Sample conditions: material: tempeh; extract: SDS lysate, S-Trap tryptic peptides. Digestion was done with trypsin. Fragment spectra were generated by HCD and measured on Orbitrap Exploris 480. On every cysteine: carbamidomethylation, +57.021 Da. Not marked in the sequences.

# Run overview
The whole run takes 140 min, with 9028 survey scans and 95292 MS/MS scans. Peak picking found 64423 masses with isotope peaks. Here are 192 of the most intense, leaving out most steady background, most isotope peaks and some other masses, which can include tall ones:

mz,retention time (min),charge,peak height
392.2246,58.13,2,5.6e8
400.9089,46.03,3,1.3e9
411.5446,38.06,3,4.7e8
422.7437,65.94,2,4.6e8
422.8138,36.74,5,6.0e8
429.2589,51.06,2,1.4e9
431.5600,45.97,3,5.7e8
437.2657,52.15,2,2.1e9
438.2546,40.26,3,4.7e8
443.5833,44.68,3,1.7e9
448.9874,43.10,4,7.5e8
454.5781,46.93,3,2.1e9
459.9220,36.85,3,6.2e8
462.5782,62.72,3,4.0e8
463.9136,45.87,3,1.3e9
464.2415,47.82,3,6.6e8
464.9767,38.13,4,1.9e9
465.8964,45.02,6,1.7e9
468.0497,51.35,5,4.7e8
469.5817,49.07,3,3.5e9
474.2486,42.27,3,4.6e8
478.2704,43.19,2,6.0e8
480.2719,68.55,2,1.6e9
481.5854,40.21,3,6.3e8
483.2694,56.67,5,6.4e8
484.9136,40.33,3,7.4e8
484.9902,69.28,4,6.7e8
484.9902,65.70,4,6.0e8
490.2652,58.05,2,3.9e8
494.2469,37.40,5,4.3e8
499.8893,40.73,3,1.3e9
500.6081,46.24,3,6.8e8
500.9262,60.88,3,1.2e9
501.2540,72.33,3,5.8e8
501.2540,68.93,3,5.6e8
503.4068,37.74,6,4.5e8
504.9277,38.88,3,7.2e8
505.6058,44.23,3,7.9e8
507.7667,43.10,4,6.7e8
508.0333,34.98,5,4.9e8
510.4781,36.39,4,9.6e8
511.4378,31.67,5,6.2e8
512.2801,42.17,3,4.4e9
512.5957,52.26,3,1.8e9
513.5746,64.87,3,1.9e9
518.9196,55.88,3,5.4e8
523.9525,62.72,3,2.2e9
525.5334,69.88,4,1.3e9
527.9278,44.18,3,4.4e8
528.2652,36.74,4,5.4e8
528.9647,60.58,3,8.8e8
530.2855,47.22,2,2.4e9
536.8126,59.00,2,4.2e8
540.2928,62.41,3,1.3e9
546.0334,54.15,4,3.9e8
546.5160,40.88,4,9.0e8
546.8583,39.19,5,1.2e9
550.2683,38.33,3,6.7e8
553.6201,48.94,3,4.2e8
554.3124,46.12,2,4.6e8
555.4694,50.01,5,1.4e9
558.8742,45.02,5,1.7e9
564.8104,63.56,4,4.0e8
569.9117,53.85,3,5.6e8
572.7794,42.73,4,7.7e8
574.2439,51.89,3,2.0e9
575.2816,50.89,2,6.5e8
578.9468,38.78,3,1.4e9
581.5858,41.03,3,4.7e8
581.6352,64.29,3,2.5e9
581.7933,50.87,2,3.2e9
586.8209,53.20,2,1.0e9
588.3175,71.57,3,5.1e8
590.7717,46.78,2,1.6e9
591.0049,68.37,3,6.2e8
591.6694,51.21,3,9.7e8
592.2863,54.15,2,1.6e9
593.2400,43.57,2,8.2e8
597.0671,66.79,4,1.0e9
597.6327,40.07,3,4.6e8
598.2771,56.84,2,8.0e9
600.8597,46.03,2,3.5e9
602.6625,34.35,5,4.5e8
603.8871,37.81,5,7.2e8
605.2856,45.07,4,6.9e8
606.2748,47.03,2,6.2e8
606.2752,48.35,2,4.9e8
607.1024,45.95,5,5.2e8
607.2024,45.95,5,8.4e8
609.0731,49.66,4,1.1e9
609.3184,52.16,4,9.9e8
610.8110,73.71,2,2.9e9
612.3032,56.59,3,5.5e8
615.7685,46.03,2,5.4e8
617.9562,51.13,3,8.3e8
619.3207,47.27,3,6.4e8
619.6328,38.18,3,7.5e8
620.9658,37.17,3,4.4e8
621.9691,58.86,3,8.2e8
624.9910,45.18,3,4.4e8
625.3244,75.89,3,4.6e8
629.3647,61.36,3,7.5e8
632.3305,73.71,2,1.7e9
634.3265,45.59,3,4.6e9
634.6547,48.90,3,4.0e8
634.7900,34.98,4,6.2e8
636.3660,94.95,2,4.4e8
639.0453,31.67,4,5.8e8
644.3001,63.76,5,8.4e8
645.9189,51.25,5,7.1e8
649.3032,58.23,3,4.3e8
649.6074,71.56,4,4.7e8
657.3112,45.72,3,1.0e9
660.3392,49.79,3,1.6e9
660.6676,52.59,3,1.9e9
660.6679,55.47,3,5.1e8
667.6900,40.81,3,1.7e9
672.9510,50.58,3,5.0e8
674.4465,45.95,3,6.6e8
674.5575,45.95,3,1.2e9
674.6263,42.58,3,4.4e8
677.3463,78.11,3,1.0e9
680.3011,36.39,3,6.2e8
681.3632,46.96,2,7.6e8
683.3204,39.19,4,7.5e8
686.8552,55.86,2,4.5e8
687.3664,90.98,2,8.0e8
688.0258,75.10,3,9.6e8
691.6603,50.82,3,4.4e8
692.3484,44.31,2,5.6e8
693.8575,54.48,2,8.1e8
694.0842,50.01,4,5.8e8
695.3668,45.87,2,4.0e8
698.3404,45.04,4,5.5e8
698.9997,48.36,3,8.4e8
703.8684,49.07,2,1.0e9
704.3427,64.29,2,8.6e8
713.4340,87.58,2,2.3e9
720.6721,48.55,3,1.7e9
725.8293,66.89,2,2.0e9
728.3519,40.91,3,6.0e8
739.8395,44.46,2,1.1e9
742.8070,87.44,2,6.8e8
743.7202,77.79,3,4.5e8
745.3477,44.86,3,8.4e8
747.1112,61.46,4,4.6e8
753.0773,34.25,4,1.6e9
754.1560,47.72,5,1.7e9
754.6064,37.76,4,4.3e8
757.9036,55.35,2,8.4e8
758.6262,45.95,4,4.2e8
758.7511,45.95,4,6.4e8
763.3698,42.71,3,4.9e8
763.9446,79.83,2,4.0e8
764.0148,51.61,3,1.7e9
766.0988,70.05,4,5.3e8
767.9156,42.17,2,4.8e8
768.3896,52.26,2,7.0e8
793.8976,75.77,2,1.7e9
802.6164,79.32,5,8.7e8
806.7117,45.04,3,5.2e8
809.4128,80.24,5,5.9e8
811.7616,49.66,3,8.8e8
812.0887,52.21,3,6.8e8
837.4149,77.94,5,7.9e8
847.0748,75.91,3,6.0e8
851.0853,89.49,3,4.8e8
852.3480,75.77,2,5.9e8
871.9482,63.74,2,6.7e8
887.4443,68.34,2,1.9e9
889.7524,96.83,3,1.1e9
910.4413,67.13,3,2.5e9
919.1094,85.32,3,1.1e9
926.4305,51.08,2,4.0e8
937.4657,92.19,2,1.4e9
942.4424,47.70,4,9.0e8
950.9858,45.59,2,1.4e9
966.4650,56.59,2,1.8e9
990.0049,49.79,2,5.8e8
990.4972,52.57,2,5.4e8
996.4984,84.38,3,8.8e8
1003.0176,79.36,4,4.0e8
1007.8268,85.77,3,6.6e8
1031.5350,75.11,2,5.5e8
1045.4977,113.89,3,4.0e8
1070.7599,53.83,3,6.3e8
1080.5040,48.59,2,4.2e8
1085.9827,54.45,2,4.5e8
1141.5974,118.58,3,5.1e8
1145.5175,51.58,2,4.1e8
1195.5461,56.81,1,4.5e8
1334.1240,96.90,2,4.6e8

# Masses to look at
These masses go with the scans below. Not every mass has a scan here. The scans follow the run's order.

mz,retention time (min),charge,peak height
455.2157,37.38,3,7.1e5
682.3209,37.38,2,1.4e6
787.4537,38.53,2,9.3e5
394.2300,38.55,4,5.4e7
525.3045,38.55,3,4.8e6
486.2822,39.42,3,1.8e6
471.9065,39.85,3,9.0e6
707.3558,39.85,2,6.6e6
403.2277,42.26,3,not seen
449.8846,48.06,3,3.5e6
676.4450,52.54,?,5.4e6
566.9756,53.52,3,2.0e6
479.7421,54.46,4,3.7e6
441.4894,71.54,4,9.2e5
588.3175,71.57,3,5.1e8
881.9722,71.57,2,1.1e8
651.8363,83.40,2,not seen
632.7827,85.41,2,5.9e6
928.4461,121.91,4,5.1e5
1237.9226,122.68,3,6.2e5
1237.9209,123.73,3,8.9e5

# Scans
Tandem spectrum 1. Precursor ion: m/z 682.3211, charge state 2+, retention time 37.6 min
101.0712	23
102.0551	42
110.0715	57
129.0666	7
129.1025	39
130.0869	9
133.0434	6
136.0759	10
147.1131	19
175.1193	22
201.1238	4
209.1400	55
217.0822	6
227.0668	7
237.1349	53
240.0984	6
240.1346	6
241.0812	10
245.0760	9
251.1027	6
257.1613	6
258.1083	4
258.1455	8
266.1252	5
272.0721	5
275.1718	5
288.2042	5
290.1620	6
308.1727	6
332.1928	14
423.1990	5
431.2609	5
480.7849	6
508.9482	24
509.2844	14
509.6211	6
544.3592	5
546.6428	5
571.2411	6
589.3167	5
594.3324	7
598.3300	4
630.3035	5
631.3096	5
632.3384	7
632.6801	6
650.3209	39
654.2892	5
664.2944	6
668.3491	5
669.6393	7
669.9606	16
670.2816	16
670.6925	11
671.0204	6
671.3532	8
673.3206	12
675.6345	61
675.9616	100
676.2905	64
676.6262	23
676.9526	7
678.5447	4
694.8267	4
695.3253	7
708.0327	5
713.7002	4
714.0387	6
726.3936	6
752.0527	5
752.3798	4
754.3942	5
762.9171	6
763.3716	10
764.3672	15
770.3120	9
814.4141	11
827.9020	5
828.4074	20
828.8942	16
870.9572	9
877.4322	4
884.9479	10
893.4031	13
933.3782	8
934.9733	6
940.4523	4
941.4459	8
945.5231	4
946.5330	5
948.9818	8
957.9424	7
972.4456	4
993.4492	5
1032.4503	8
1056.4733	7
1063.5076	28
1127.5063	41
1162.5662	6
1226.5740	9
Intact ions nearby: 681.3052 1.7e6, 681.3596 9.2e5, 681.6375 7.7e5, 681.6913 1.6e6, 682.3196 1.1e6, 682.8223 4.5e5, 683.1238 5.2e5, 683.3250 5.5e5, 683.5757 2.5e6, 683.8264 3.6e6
Leading candidate: HVADM(ox)AEYVGQK
P(correct): 99%
Other candidates: none in contention
Annotated peaks:
147.1131	y1
275.1718	y2
332.1928	y3
431.2609	y4
941.4459	y8
1056.4733	y9
1127.5063	y10
1226.5740	y11
237.1349	b2
308.1727	b3
423.1990	b4
770.3120	b7
933.3782	b8
1032.4503	b9
129.1025	y1-H2O
130.0869	y1-NH3
257.1613	y2-H2O
258.1455	y2-NH3
1063.5076	y10-CH4SO
290.1620	b3-H2O
209.1400	a2
650.3209	parent-CH4SO++
673.3206	parent-H2O++
101.0712	Q immonium
102.0551	E immonium
110.0715	H immonium
136.0759	Y immonium

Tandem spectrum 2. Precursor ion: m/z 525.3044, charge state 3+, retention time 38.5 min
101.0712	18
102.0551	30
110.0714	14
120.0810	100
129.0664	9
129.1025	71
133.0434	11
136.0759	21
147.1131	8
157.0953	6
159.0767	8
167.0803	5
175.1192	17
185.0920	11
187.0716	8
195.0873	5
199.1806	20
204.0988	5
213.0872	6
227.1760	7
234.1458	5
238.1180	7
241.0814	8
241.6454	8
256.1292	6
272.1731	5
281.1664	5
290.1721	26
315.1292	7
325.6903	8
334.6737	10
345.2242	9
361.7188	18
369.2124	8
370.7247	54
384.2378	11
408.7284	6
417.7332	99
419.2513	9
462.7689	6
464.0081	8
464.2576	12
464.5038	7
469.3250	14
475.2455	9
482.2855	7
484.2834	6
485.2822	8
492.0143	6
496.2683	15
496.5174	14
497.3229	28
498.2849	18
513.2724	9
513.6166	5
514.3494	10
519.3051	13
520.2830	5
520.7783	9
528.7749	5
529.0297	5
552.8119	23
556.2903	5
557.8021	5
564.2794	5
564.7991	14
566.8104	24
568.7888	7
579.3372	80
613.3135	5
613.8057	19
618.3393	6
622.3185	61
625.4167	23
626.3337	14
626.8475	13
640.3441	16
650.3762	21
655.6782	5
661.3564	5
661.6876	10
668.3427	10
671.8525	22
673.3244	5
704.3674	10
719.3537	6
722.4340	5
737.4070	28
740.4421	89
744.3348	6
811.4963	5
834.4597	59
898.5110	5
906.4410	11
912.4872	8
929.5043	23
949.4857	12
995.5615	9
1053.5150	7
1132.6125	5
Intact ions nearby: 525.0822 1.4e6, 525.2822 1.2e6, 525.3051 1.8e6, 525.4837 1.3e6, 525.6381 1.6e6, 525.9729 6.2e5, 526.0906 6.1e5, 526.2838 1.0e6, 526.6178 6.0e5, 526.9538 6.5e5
Leading candidate: RGVAIKDPSAPHGLR
P(correct): 99%
Other candidates: none in contention
Annotated peaks:
175.1192	y1
345.2242	y3
482.2855	y4
241.6454	y4++
579.3372	y5
290.1721	y5++
650.3762	y6
325.6903	y6++
737.4070	y7
834.4597	y8
417.7332	y8++
949.4857	y9
475.2455	y9++
384.2378	b4
497.3229	b5
625.4167	b6
740.4421	b7
370.7247	b7++
419.2513	b8++
462.7689	b9++
995.5615	b10
498.2849	b10++
408.7284	y8-H2O++
722.4340	b7-H2O
361.7188	b7-H2O++
469.3250	a5
159.0767	int. SA
167.0803	int. PS-H2O
185.0920	int. PS
195.0873	int. HG
213.0872	int. DP
238.1180	int. PSA-H2O
256.1292	int. PSA
110.0714	H immonium

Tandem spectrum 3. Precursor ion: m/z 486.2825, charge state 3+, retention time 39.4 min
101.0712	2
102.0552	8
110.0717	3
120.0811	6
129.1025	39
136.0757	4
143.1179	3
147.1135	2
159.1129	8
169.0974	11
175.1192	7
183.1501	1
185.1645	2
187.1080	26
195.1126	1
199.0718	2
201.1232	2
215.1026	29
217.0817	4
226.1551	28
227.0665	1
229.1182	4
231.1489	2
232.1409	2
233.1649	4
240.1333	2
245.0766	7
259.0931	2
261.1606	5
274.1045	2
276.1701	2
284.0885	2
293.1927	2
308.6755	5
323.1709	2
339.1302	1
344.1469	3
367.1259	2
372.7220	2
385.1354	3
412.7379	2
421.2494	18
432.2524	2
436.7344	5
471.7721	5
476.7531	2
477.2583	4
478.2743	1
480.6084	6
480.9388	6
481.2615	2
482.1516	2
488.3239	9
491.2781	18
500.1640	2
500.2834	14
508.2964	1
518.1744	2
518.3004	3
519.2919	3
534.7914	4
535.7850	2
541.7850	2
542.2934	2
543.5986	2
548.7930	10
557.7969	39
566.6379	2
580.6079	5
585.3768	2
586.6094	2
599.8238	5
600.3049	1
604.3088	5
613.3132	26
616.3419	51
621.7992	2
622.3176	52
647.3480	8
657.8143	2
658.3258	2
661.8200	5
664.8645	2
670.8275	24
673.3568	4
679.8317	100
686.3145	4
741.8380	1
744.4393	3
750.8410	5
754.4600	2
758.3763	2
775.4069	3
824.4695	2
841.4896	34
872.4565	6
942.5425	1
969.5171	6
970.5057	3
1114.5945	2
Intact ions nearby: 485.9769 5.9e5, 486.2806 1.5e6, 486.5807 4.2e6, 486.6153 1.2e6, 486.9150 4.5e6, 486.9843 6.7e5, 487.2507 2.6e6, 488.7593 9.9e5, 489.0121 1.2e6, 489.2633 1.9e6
Leading candidate: KFLVPPQESQKR
P(correct): 90%
Other candidates: none in contention
Annotated peaks:
175.1192	y1
518.3004	y4
647.3480	y5
775.4069	y6
872.4565	y7
436.7344	y7++
969.5171	y8
534.7914	y9++
664.8645	y11++
276.1701	b2
488.3239	b4
585.3768	b5
293.1927	b5++
758.3763	y6-NH3
476.7531	y8-NH3++
480.6084	parent-NH3+++
101.0712	Q immonium
102.0552	E immonium
120.0811	F immonium
480.9388	parent-NH3+++ isotope
Probably co-isolated: VDENGTPKPSSLGR [z=3] - b2 215.1026, y2 232.1409, b3 344.1469, y5 519.2919, y6 616.3419, y7 744.4393, y8 841.4896, y9 942.5425

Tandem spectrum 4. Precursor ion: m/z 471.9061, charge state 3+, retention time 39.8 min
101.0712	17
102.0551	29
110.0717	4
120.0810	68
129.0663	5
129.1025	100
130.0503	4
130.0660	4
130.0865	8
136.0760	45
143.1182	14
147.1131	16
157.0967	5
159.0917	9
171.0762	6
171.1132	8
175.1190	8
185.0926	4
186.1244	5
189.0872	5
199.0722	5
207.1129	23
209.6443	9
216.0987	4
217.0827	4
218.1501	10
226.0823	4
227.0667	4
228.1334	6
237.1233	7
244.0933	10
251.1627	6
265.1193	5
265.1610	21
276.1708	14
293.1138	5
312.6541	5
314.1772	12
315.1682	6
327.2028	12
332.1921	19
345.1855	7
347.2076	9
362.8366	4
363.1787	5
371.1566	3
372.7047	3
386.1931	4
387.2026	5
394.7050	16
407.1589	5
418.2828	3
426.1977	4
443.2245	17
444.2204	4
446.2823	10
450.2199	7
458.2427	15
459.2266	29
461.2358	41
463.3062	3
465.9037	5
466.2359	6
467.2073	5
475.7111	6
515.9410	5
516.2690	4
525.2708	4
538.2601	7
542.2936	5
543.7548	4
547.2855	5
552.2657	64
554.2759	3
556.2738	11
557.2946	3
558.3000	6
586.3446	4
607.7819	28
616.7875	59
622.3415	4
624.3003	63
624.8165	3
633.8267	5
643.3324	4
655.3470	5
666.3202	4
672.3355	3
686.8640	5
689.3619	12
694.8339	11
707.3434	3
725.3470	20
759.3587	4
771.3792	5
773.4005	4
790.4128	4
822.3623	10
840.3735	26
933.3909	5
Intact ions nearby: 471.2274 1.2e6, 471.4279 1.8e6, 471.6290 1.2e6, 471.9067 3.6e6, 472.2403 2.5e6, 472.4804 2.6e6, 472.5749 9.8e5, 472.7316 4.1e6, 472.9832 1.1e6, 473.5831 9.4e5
Leading candidate: FKAVQDTYENAK
P(correct): 99%
Other candidates: none in contention
Annotated peaks:
147.1131	y1
218.1501	y2
332.1921	y3
461.2358	y4
624.3003	y5
312.6541	y5++
725.3470	y6
363.1787	y6++
840.3735	y7
633.8267	y11++
276.1708	b2
347.2076	b3
689.3619	b6
345.1855	b6++
790.4128	b7
129.1025	y1-H2O
130.0865	y1-NH3
315.1682	y3-NH3
443.2245	y4-H2O
707.3434	y6-H2O
822.3623	y7-H2O
475.7111	y8-H2O++
624.8165	y11-H2O++
672.3355	b6-NH3
465.9037	parent-H2O+++
407.1589	int. YEN
101.0712	Q immonium
102.0551	E immonium
120.0810	F immonium
136.0760	Y immonium
466.2359	parent-H2O+++ isotope

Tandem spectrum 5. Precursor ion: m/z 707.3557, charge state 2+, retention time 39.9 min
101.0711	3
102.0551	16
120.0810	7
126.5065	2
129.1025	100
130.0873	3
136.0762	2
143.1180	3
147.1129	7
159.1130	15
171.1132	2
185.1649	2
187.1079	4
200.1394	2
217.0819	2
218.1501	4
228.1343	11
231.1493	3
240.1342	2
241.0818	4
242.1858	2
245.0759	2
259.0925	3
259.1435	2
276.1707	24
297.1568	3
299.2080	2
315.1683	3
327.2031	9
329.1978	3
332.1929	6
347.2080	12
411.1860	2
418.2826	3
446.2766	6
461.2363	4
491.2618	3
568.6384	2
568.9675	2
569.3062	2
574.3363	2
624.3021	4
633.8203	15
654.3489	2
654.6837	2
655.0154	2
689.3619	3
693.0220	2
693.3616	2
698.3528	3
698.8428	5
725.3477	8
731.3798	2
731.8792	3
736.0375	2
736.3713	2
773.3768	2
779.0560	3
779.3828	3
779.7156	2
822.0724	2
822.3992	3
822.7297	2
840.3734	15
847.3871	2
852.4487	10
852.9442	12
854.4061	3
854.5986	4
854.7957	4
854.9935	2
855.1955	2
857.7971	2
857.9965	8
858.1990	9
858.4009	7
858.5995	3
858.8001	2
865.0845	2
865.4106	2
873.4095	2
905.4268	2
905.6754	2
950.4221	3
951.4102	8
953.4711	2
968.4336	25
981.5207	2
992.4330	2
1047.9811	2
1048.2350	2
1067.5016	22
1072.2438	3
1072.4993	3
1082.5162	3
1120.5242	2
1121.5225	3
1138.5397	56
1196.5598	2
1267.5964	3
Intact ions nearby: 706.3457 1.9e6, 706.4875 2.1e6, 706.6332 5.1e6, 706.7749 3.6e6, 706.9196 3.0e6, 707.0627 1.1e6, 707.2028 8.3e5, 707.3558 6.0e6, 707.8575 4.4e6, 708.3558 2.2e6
The same neutral mass as scan 4, at another charge and at about the same time. The peaks in common include that scan's y1, y2, y3, y4, y5, y6, y7 and y11++.
Leading candidate: FKAVQDTYENAK
P(correct): 99%
Other candidates: none in contention
Annotated peaks:
147.1129	y1
218.1501	y2
332.1929	y3
461.2363	y4
624.3021	y5
725.3477	y6
840.3734	y7
968.4336	y8
1067.5016	y9
1138.5397	y10
633.8203	y11++
276.1707	b2
347.2080	b3
446.2766	b4
574.3363	b5
689.3619	b6
953.4711	b8
1082.5162	b9
1196.5598	b10
1267.5964	b11
129.1025	y1-H2O
130.0873	y1-NH3
200.1394	y2-H2O
315.1683	y3-NH3
950.4221	y8-H2O
951.4102	y8-NH3
1120.5242	y10-H2O
259.1435	b2-NH3
329.1978	b3-H2O
773.3768	b7-NH3
418.2826	a4
698.3528	parent-H2O++
698.8428	parent-NH3++
143.1180	int. AV-CO
171.1132	int. AV
217.0819	int. DT
228.1343	int. VQ
299.2080	int. KAV
101.0711	Q immonium
102.0551	E immonium
120.0810	F immonium
136.0762	Y immonium

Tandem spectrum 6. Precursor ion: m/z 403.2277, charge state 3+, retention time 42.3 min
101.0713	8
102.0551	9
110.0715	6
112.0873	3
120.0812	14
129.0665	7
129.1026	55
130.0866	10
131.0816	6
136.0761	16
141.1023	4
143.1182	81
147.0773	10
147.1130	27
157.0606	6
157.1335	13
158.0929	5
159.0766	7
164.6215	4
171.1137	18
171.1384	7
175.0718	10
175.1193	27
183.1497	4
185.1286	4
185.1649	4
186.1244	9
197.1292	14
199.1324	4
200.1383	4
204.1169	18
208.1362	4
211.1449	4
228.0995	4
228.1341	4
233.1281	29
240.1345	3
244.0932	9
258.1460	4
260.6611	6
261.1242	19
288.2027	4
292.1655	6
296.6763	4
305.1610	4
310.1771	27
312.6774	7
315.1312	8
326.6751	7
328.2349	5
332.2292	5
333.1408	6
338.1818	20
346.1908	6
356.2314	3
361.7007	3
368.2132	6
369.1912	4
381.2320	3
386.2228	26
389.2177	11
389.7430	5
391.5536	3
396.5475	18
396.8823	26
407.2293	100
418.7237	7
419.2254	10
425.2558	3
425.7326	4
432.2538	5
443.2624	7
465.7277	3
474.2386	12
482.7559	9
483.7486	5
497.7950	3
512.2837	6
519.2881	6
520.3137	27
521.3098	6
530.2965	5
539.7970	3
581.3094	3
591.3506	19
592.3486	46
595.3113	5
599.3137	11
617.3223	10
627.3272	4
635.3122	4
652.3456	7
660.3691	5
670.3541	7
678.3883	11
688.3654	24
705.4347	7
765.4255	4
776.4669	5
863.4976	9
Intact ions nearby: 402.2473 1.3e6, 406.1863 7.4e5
Leading candidate: GKGISSSALPYK
P(correct): 99%
Other candidates: none in contention
Annotated peaks:
147.1130	y1
310.1771	y2
407.2293	y3
204.1169	y3++
520.3137	y4
260.6611	y4++
591.3506	y5
678.3883	y6
765.4255	y7
186.1244	b2
356.2314	b4
443.2624	b5
530.2965	b6
617.3223	b7
688.3654	b8
129.1026	y1-H2O
130.0866	y1-NH3
292.1655	y2-H2O
147.0773	y2-NH3++
389.2177	y3-H2O
660.3691	y6-H2O
425.2558	b5-H2O
512.2837	b6-H2O
599.3137	b7-H2O
670.3541	b8-H2O
328.2349	a4
240.1345	int. GIS-H2O
258.1460	int. GIS
333.1408	int. SSSA
136.0761	Y immonium

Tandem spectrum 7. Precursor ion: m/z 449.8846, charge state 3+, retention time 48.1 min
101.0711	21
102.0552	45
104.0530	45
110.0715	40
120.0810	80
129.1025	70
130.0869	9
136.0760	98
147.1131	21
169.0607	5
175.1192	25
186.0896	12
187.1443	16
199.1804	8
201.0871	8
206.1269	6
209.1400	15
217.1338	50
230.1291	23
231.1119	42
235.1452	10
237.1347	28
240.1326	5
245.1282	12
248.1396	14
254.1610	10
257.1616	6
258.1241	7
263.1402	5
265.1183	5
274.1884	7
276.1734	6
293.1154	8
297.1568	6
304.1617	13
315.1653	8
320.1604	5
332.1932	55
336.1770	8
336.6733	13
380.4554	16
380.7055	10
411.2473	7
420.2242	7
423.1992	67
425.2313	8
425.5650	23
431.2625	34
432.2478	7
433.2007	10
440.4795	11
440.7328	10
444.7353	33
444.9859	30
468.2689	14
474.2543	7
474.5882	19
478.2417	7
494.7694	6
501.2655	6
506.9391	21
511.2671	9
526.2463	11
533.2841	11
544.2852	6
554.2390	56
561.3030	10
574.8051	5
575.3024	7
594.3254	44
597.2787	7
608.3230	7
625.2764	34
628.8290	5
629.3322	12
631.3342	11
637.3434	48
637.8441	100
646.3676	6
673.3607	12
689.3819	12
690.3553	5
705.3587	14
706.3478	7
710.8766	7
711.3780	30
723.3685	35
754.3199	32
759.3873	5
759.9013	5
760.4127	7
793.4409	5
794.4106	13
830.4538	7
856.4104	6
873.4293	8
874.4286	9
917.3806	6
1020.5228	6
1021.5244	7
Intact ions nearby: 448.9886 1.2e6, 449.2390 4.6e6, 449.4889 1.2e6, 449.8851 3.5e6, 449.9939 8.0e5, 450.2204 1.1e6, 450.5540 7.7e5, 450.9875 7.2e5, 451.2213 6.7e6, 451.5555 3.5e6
Against scan 1, this peptide measures about 16.00 Da lighter. Recurring here: that scan's b2, b4, y1, y3 and y4. Shifted by that mass: scan 1's b7 to 754.3199, b8 to 917.3806.
Leading candidate: HVADMAEYVGQK
P(correct): 99%
Other candidates: none in contention
Annotated peaks:
147.1131	y1
332.1932	y3
431.2625	y4
594.3254	y5
723.3685	y6
794.4106	y7
237.1347	b2
423.1992	b4
554.2390	b5
625.2764	b6
754.3199	b7
917.3806	b8
129.1025	y1-H2O
130.0869	y1-NH3
257.1616	y2-H2O
315.1653	y3-NH3
705.3587	y6-H2O
706.3478	y6-NH3
597.2787	y11-NH3++
209.1400	a2
526.2463	a5
320.1604	int. YVG
101.0711	Q immonium
102.0552	E immonium
104.0530	M immonium
110.0715	H immonium
136.0760	Y immonium

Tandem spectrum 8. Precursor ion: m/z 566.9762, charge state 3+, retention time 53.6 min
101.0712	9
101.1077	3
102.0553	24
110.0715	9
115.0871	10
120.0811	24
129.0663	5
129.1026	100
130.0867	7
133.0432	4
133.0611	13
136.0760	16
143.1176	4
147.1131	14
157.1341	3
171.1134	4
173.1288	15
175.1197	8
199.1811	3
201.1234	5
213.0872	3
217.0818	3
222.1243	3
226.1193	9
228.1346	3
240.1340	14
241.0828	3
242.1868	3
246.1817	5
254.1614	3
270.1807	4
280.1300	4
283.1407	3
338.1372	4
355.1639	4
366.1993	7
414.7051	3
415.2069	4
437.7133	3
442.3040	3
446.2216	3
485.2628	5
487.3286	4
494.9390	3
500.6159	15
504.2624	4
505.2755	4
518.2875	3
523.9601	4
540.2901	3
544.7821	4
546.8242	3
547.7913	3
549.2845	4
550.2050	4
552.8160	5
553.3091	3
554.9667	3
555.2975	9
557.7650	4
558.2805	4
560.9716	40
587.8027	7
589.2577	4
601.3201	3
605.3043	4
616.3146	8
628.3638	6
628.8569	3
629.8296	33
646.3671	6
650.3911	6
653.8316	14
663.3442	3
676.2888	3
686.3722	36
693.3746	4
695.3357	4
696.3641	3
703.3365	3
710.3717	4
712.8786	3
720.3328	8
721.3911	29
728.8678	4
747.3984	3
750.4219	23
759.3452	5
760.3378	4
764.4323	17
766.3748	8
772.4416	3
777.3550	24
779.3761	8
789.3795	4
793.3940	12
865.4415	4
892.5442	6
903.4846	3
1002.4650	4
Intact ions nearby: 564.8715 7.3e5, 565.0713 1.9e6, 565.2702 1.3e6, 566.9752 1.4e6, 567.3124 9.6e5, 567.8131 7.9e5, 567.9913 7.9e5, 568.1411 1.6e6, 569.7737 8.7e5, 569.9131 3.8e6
Leading candidate: EKGEYSLKNYLQVK
P(correct): 99%
Other candidates: none in contention
Annotated peaks:
147.1131	y1
246.1817	y2
487.3286	y4
650.3911	y5
764.4323	y6
546.8242	y9++
628.3638	y10++
721.3911	y12++
523.9601	y13+++
663.3442	b11++
129.1026	y1-H2O
130.0867	y1-NH3
747.3984	y6-NH3
712.8786	y12-NH3++
240.1340	b2-H2O
589.2577	b5-H2O
676.2888	b6-H2O
789.3795	b7-H2O
102.0553	a1
560.9716	parent-H2O+++
101.0712	Q immonium
101.1077	K immonium
136.0760	Y immonium

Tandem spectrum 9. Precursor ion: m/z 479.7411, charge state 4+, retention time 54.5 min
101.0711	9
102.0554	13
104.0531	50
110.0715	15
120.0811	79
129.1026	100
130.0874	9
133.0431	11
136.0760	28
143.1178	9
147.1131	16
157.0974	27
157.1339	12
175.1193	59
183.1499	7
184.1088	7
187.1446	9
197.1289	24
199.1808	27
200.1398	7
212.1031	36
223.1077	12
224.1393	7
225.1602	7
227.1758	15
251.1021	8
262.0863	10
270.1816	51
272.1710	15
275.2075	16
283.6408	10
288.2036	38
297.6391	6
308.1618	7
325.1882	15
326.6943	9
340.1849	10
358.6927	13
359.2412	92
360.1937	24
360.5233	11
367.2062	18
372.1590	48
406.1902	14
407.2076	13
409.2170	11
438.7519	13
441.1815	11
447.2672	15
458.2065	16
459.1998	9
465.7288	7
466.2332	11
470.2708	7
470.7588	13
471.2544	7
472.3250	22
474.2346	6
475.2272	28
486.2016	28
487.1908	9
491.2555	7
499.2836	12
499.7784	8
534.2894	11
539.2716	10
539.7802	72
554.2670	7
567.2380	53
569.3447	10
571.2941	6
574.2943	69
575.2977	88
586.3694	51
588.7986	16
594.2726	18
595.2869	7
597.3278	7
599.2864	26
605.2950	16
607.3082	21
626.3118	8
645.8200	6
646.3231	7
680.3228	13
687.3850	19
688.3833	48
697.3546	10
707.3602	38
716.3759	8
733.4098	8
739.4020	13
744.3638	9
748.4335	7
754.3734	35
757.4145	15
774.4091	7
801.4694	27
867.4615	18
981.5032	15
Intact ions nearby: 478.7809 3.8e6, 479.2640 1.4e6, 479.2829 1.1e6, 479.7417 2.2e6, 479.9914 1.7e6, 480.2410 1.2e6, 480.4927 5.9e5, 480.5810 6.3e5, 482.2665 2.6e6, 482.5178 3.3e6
Leading candidate: FKGCTLMPNIGYGSDKK
P(correct): 99%
Other candidates: none in contention
Annotated peaks:
147.1131	y1
275.2075	y2
534.2894	y5
697.3546	y6
754.3734	y7
867.4615	y8
981.5032	y9
491.2555	y9++
539.7802	y10++
360.1937	y10+++
605.2950	y11++
594.2726	b5
297.6391	b5++
707.3602	b6
129.1026	y1-H2O
130.0874	y1-NH3
680.3228	y6-NH3
325.1882	int. PNI
104.0531	M immonium
120.0811	F immonium
133.0431	C(cam) immonium
136.0760	Y immonium

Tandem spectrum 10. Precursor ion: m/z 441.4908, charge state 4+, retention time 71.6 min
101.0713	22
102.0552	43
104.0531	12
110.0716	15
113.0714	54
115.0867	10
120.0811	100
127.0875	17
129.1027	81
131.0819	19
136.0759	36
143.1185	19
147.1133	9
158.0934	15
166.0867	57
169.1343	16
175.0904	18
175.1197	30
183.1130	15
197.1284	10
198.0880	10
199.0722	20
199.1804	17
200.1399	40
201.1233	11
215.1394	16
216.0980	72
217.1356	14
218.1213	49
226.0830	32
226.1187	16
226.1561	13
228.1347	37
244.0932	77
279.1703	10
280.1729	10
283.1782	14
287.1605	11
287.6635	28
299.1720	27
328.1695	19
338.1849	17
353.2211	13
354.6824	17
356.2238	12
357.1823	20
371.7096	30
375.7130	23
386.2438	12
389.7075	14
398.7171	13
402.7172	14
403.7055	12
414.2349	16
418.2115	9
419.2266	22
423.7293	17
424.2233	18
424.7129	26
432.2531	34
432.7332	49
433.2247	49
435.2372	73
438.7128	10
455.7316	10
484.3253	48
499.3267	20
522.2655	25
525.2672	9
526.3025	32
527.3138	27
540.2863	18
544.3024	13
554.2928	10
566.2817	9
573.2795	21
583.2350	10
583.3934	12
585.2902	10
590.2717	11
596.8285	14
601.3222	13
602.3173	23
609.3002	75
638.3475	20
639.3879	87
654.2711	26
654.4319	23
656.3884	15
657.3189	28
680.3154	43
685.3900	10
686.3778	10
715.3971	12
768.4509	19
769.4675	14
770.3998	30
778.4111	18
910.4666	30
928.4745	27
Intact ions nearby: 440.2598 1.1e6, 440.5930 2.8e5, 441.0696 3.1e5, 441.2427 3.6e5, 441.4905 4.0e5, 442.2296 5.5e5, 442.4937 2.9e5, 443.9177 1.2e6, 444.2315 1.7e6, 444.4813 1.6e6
Leading candidate: NELDKGIGTIISSPYR
P(correct): 99%
Other candidates: none in contention
Annotated peaks:
175.1197	y1
338.1849	y2
435.2372	y3
218.1213	y3++
522.2655	y4
609.3002	y5
244.0932	b2
357.1823	b3
657.3189	b6
770.3998	b7
928.4745	b9
158.0934	y1-NH3
418.2115	y3-NH3
226.0830	b2-H2O
910.4666	b9-H2O
455.7316	b9-H2O++
216.0980	a2
228.1347	int. GIG
414.2349	int. LDKG
102.0552	E immonium
136.0759	Y immonium

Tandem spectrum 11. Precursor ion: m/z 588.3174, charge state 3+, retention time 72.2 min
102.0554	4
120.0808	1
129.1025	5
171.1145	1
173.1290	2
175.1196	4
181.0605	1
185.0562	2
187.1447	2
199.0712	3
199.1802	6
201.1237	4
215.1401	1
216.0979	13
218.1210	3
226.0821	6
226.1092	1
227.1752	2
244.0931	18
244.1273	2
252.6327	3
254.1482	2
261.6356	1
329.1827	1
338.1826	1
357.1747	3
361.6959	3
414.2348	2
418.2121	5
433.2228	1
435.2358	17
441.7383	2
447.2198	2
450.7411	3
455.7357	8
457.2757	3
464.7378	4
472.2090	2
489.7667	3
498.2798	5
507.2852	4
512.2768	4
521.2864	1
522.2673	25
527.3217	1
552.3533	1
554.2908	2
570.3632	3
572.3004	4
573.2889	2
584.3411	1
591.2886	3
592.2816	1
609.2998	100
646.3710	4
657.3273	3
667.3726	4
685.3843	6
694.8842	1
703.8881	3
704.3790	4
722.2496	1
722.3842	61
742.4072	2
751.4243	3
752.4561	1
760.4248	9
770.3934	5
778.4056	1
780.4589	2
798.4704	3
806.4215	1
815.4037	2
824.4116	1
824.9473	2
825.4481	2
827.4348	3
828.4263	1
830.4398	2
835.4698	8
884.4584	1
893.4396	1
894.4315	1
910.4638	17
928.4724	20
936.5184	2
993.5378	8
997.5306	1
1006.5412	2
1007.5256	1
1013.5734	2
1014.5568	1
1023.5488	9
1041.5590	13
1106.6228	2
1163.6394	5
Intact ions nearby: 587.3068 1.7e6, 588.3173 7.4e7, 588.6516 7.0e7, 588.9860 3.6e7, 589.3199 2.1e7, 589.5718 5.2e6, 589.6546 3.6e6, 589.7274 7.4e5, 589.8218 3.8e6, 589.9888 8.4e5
Same neutral mass as scan 10, in a different charge state. The peaks in common include that scan's b7, b9, y1, y2, y3, y3++, y4 and y5.
Leading candidate: NELDKGIGTIISSPYR
P(correct): 99%
Other candidates: none in contention
Annotated peaks:
175.1196	y1
338.1826	y2
435.2358	y3
218.1210	y3++
522.2673	y4
261.6356	y4++
609.2998	y5
722.3842	y6
361.6959	y6++
835.4698	y7
936.5184	y8
993.5378	y9
1106.6228	y10
1163.6394	y11
646.3710	y12++
703.8881	y13++
760.4248	y14++
507.2852	y14+++
824.9473	y15++
244.0931	b2
357.1747	b3
472.2090	b4
657.3273	b6
770.3934	b7
827.4348	b8
928.4724	b9
464.7378	b9++
1041.5590	b10
521.2864	b10++
418.2121	y3-NH3
252.6327	y4-H2O++
591.2886	y5-H2O
592.2816	y5-NH3
704.3790	y6-H2O
694.8842	y13-H2O++
751.4243	y14-H2O++
226.0821	b2-H2O
910.4638	b9-H2O
455.7357	b9-H2O++
1023.5488	b10-H2O
512.2768	b10-H2O++
216.0979	a2
329.1827	a3
742.4072	a7
171.1145	int. GI
173.1290	int. IS-CO
187.1447	int. TI-CO
199.1802	int. II-CO
201.1237	int. IS
215.1401	int. TI
227.1752	int. II
244.1273	int. DK
414.2348	int. LDKG
102.0554	E immonium
825.4481	y15++ isotope

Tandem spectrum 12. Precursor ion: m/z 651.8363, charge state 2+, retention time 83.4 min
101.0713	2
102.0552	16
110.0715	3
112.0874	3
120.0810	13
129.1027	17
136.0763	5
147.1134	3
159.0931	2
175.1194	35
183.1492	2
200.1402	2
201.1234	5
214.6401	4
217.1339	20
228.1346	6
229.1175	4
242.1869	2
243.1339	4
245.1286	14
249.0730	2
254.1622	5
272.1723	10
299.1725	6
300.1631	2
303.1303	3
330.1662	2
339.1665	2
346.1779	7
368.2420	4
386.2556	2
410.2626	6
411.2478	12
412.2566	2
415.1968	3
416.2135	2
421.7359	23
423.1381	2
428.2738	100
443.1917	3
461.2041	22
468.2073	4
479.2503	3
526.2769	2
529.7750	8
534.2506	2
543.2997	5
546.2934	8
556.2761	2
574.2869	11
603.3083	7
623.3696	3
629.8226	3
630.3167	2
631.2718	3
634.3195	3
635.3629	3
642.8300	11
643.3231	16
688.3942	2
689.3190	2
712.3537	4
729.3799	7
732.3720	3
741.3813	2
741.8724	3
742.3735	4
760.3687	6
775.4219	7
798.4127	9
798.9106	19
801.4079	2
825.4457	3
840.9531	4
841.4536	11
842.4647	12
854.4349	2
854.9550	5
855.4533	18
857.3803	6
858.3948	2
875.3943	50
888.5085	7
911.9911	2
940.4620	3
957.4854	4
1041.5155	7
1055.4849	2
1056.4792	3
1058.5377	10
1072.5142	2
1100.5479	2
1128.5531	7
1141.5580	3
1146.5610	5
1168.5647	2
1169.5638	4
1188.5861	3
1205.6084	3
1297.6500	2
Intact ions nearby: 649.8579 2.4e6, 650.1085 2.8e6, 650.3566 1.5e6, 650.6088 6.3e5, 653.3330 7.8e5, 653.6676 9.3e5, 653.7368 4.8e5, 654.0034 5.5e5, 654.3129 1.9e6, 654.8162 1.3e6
Leading candidate: PFTDLWDPRR
P(correct): 99%
Other candidates: none in contention
Annotated peaks:
175.1194	y1
428.2738	y3
543.2997	y4
729.3799	y5
842.4647	y6
421.7359	y6++
957.4854	y7
479.2503	y7++
1058.5377	y8
529.7750	y8++
1205.6084	y9
603.3083	y9++
245.1286	b2
346.1779	b3
461.2041	b4
574.2869	b5
760.3687	b6
875.3943	b7
1128.5531	b9
410.2626	y3-H2O
411.2478	y3-NH3
526.2769	y4-NH3
712.3537	y5-NH3
825.4457	y6-NH3
940.4620	y7-NH3
1041.5155	y8-NH3
1188.5861	y9-NH3
443.1917	b4-H2O
556.2761	b5-H2O
857.3803	b7-H2O
217.1339	a2
546.2934	a5
732.3720	a6
1100.5479	a9
642.8300	parent-H2O++
643.3231	parent-NH3++
201.1234	int. DL-CO
229.1175	int. DL
254.1622	int. PR
330.1662	int. TDL
415.1968	int. DLW
112.0874	R-NH3 immonium
120.0810	F immonium
159.0931	W immonium

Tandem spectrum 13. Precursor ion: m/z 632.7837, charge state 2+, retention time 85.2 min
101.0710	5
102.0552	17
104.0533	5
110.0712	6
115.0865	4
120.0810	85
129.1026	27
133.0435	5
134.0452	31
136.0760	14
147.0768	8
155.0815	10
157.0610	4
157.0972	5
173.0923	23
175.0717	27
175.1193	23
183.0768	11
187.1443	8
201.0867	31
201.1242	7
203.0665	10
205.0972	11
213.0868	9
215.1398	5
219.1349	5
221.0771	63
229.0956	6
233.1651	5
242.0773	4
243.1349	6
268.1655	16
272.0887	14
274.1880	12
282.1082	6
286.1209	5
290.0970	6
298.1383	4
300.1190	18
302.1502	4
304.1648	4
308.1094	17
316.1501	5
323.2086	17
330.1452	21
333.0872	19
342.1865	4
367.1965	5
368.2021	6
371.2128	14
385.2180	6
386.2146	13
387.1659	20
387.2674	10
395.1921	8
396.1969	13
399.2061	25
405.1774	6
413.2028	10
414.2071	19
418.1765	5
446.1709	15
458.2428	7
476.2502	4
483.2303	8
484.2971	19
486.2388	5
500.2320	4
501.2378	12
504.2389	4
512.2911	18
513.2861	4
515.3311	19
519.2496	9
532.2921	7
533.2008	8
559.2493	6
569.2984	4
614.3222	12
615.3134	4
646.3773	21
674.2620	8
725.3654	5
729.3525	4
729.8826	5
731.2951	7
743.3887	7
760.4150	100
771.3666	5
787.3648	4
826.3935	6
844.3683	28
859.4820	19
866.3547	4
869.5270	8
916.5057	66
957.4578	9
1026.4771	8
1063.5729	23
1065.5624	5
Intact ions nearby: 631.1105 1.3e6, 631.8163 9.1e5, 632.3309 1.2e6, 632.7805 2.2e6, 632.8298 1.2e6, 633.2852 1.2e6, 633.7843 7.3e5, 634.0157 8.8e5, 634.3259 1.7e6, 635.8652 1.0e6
Leading candidate: LGPMIGCDLSSD
P(correct): 99%
Other candidates: none in contention
Annotated peaks:
134.0452	y1
221.0771	y2
308.1094	y3
866.3547	y8
268.1655	b3
399.2061	b4
512.2911	b5
844.3683	b8
957.4578	b9
203.0665	y2-H2O
290.0970	y3-H2O
1026.4771	b10-H2O
371.2128	a4
484.2971	a5
104.0533	M immonium
133.0435	C(cam) immonium

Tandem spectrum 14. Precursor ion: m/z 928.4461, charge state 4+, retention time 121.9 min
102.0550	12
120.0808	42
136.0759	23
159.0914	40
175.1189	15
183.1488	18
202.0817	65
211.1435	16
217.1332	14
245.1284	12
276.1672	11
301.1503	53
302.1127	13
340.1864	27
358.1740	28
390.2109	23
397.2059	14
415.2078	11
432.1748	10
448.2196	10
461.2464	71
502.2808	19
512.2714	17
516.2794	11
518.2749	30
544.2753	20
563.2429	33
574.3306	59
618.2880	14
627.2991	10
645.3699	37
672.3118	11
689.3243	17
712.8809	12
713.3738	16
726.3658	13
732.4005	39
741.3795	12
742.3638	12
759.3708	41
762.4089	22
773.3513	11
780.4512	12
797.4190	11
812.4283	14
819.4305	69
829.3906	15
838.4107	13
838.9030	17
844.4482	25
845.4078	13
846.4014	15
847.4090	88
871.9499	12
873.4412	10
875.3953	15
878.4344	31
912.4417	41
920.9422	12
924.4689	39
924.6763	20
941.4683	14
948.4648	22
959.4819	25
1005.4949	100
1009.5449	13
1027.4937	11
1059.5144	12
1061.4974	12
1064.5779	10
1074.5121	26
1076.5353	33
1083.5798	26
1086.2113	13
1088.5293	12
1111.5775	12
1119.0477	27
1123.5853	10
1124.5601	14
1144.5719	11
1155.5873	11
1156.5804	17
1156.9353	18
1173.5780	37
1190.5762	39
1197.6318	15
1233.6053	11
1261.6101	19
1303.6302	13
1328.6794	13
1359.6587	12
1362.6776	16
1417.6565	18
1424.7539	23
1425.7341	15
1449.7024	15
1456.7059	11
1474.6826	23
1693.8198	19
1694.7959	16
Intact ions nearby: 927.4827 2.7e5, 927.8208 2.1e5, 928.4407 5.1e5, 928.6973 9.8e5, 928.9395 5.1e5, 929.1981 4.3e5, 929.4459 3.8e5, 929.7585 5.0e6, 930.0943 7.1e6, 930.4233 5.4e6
Leading candidate: SNVFDPVSLDVWDPLEGFPFSTANAGESSAIANTR
P(correct): 99%
Other candidates: none in contention
Annotated peaks:
175.1189	y1
276.1672	y2
390.2109	y3
461.2464	y4
574.3306	y5
645.3699	y6
732.4005	y7
819.4305	y8
948.4648	y9
1005.4949	y10
1076.5353	y11
1190.5762	y12
1261.6101	y13
1362.6776	y14
1449.7024	y15
1693.8198	y17
847.4090	y17++
920.9422	y18++
1119.0477	y22++
202.0817	b2
301.1503	b3
448.2196	b4
563.2429	b5
759.3708	b7
846.4014	b8
959.4819	b9
1074.5121	b10
1173.5780	b11
1359.6587	b12
1474.6826	b13
1059.5144	y11-NH3
838.4107	y17-H2O++
838.9030	y17-NH3++
912.4417	y18-NH3++
941.4683	b9-H2O
183.1488	int. PL-CO
211.1435	int. PL
217.1332	int. FP-CO
245.1284	int. FP
302.1127	int. WD
340.1864	int. PLE
358.1740	int. TANA
397.2059	int. PLEG
512.2714	int. PVSLD
544.2753	int. PLEGF
618.2880	int. PFSTAN
102.0550	E immonium
120.0808	F immonium
159.0914	W immonium

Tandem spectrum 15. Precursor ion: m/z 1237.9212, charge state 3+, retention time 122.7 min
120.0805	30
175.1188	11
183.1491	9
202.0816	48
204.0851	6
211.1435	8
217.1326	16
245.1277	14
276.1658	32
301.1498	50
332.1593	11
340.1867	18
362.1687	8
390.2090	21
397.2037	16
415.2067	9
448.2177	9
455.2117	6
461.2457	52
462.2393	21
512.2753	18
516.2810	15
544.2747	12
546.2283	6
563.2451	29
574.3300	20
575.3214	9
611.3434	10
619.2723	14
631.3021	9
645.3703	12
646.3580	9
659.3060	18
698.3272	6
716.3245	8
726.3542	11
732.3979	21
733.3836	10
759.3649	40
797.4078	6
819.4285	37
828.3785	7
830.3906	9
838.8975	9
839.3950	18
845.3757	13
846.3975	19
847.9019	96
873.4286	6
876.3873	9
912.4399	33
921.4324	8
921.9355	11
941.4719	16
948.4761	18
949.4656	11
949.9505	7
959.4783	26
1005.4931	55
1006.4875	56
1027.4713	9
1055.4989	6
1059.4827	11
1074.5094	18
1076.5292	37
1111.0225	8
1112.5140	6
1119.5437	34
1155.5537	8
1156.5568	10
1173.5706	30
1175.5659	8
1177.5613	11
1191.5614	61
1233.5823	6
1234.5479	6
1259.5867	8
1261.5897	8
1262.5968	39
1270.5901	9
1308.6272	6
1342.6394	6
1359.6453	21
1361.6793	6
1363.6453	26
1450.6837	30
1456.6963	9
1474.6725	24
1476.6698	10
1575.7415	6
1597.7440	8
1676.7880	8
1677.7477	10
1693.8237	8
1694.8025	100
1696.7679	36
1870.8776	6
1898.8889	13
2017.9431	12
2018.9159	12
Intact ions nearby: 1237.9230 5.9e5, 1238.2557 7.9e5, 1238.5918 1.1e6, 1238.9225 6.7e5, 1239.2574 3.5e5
Against scan 14, this peptide measures about 0.99 Da heavier. Shared peaks include that scan's y4, y5, y6, y7, y8, y9, y10 and y11. Moved by the same mass: that scan's y12 to 1191.5614, y13 to 1262.5968, y14 to 1363.6453, y15 to 1450.6837, y17 to 1694.8025.
Leading candidate: SNVFDPVSLDVWDPLEGFPFSTAN(deam)AGESSAIANTR
P(correct): 99%
Other candidates: none in contention
Annotated peaks:
175.1188	y1
276.1658	y2
390.2090	y3
461.2457	y4
574.3300	y5
645.3703	y6
732.3979	y7
819.4285	y8
948.4761	y9
1005.4931	y10
1076.5292	y11
1191.5614	y12
1262.5968	y13
1363.6453	y14
1450.6837	y15
1597.7440	y16
1694.8025	y17
847.9019	y17++
921.4324	y18++
1898.8889	y19
949.9505	y19++
1119.5437	y22++
202.0816	b2
301.1498	b3
448.2177	b4
563.2451	b5
759.3649	b7
846.3975	b8
959.4783	b9
1074.5094	b10
1173.5706	b11
1359.6453	b12
1474.6725	b13
1870.8776	b17
2017.9431	b18
1676.7880	y17-H2O
838.8975	y17-H2O++
839.3950	y17-NH3++
912.4399	y18-H2O++
1111.0225	y22-NH3++
828.3785	b8-H2O
941.4719	b9-H2O
1155.5537	b11-H2O
1156.5568	b11-NH3
1342.6394	b12-NH3
183.1491	int. PL-CO
211.1435	int. PL
217.1326	int. FP-CO
245.1277	int. FP
332.1593	int. PFS
340.1867	int. PLE
362.1687	int. VFD
455.2117	int. DPLE
544.2747	int. PLEGF
619.2723	int. PFSTAN(deam)
120.0805	F immonium
921.9355	y18++ isotope
1006.4875	y10 isotope

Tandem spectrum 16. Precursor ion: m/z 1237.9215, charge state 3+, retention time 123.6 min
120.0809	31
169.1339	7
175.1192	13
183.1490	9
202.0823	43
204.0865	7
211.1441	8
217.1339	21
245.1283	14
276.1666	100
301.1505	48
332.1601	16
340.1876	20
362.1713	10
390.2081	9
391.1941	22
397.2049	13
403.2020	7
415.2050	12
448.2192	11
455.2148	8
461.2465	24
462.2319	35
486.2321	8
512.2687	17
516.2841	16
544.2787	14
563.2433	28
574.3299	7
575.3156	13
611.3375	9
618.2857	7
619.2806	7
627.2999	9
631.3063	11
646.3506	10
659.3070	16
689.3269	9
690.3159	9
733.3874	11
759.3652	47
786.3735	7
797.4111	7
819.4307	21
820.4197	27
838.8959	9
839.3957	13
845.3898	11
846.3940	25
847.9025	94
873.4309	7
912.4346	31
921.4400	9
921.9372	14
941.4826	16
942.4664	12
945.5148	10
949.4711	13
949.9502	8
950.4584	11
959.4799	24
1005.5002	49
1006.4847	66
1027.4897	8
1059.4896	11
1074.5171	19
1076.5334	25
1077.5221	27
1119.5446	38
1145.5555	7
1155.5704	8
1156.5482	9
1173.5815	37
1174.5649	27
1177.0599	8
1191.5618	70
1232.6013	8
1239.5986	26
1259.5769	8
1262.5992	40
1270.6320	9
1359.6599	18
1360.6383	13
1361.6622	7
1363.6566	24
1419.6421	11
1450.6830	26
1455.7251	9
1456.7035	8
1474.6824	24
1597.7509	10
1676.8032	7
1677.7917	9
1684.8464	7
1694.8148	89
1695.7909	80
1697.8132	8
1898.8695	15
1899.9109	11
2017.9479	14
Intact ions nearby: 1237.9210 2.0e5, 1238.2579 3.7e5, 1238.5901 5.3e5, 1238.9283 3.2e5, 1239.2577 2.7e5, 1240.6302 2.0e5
Same precursor as scan 15. A modification may sit on another residue here, which would move the fragments between the two sites. Shared peaks include scan 15's y15, y16, y17, y17++, y18++, y19, y19++ and y22++.
Leading candidate: SNVFDPVSLDVWDPLEGFPFSTANAGESSAIAN(deam)TR
P(correct): 99%
Other candidates: none in contention
Annotated peaks:
175.1192	y1
276.1666	y2
391.1941	y3
462.2319	y4
575.3156	y5
646.3506	y6
733.3874	y7
820.4197	y8
949.4711	y9
1006.4847	y10
1077.5221	y11
1191.5618	y12
1262.5992	y13
1363.6566	y14
1450.6830	y15
1597.7509	y16
1694.8148	y17
847.9025	y17++
921.4400	y18++
1898.8695	y19
949.9502	y19++
1119.5446	y22++
1177.0599	y23++
202.0823	b2
301.1505	b3
448.2192	b4
563.2433	b5
759.3652	b7
846.3940	b8
959.4799	b9
1074.5171	b10
1173.5815	b11
1359.6599	b12
1474.6824	b13
1684.8464	b15
2017.9479	b18
1059.4896	y11-H2O
1676.8032	y17-H2O
1677.7917	y17-NH3
838.8959	y17-H2O++
839.3957	y17-NH3++
912.4346	y18-H2O++
1697.8132	y32-NH3++
941.4826	b9-H2O
942.4664	b9-NH3
1155.5704	b11-H2O
1156.5482	b11-NH3
183.1490	int. PL-CO
211.1441	int. PL
217.1339	int. FP-CO
245.1283	int. FP
332.1601	int. PFS
340.1876	int. PLE
362.1713	int. VFD
455.2148	int. DPLE
512.2687	int. PVSLD
544.2787	int. PLEGF
611.3375	int. PVSLDV
618.2857	int. PFSTAN
120.0809	F immonium
921.9372	y18++ isotope
950.4584	y19++ isotope

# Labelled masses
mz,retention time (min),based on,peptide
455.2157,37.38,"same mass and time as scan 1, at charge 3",HVADM(ox)AEYVGQK
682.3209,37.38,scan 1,HVADM(ox)AEYVGQK
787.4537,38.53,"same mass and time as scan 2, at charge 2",RGVAIKDPSAPHGLR
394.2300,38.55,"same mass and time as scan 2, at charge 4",RGVAIKDPSAPHGLR
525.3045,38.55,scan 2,RGVAIKDPSAPHGLR
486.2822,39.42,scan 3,KFLVPPQESQKR
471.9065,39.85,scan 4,FKAVQDTYENAK
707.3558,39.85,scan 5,FKAVQDTYENAK
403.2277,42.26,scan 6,GKGISSSALPYK
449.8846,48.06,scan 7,HVADMAEYVGQK
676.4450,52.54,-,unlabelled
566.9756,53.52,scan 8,EKGEYSLKNYLQVK
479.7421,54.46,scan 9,FKGCTLMPNIGYGSDKK
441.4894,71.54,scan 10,NELDKGIGTIISSPYR
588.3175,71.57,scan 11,NELDKGIGTIISSPYR
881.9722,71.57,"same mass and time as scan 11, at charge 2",NELDKGIGTIISSPYR
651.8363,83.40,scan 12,PFTDLWDPRR
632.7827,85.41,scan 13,LGPMIGCDLSSD
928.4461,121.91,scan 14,SNVFDPVSLDVWDPLEGFPFSTANAGESSAIANTR
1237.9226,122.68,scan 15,SNVFDPVSLDVWDPLEGFPFSTAN(deam)AGESSAIANTR
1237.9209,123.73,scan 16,SNVFDPVSLDVWDPLEGFPFSTANAGESSAIAN(deam)TR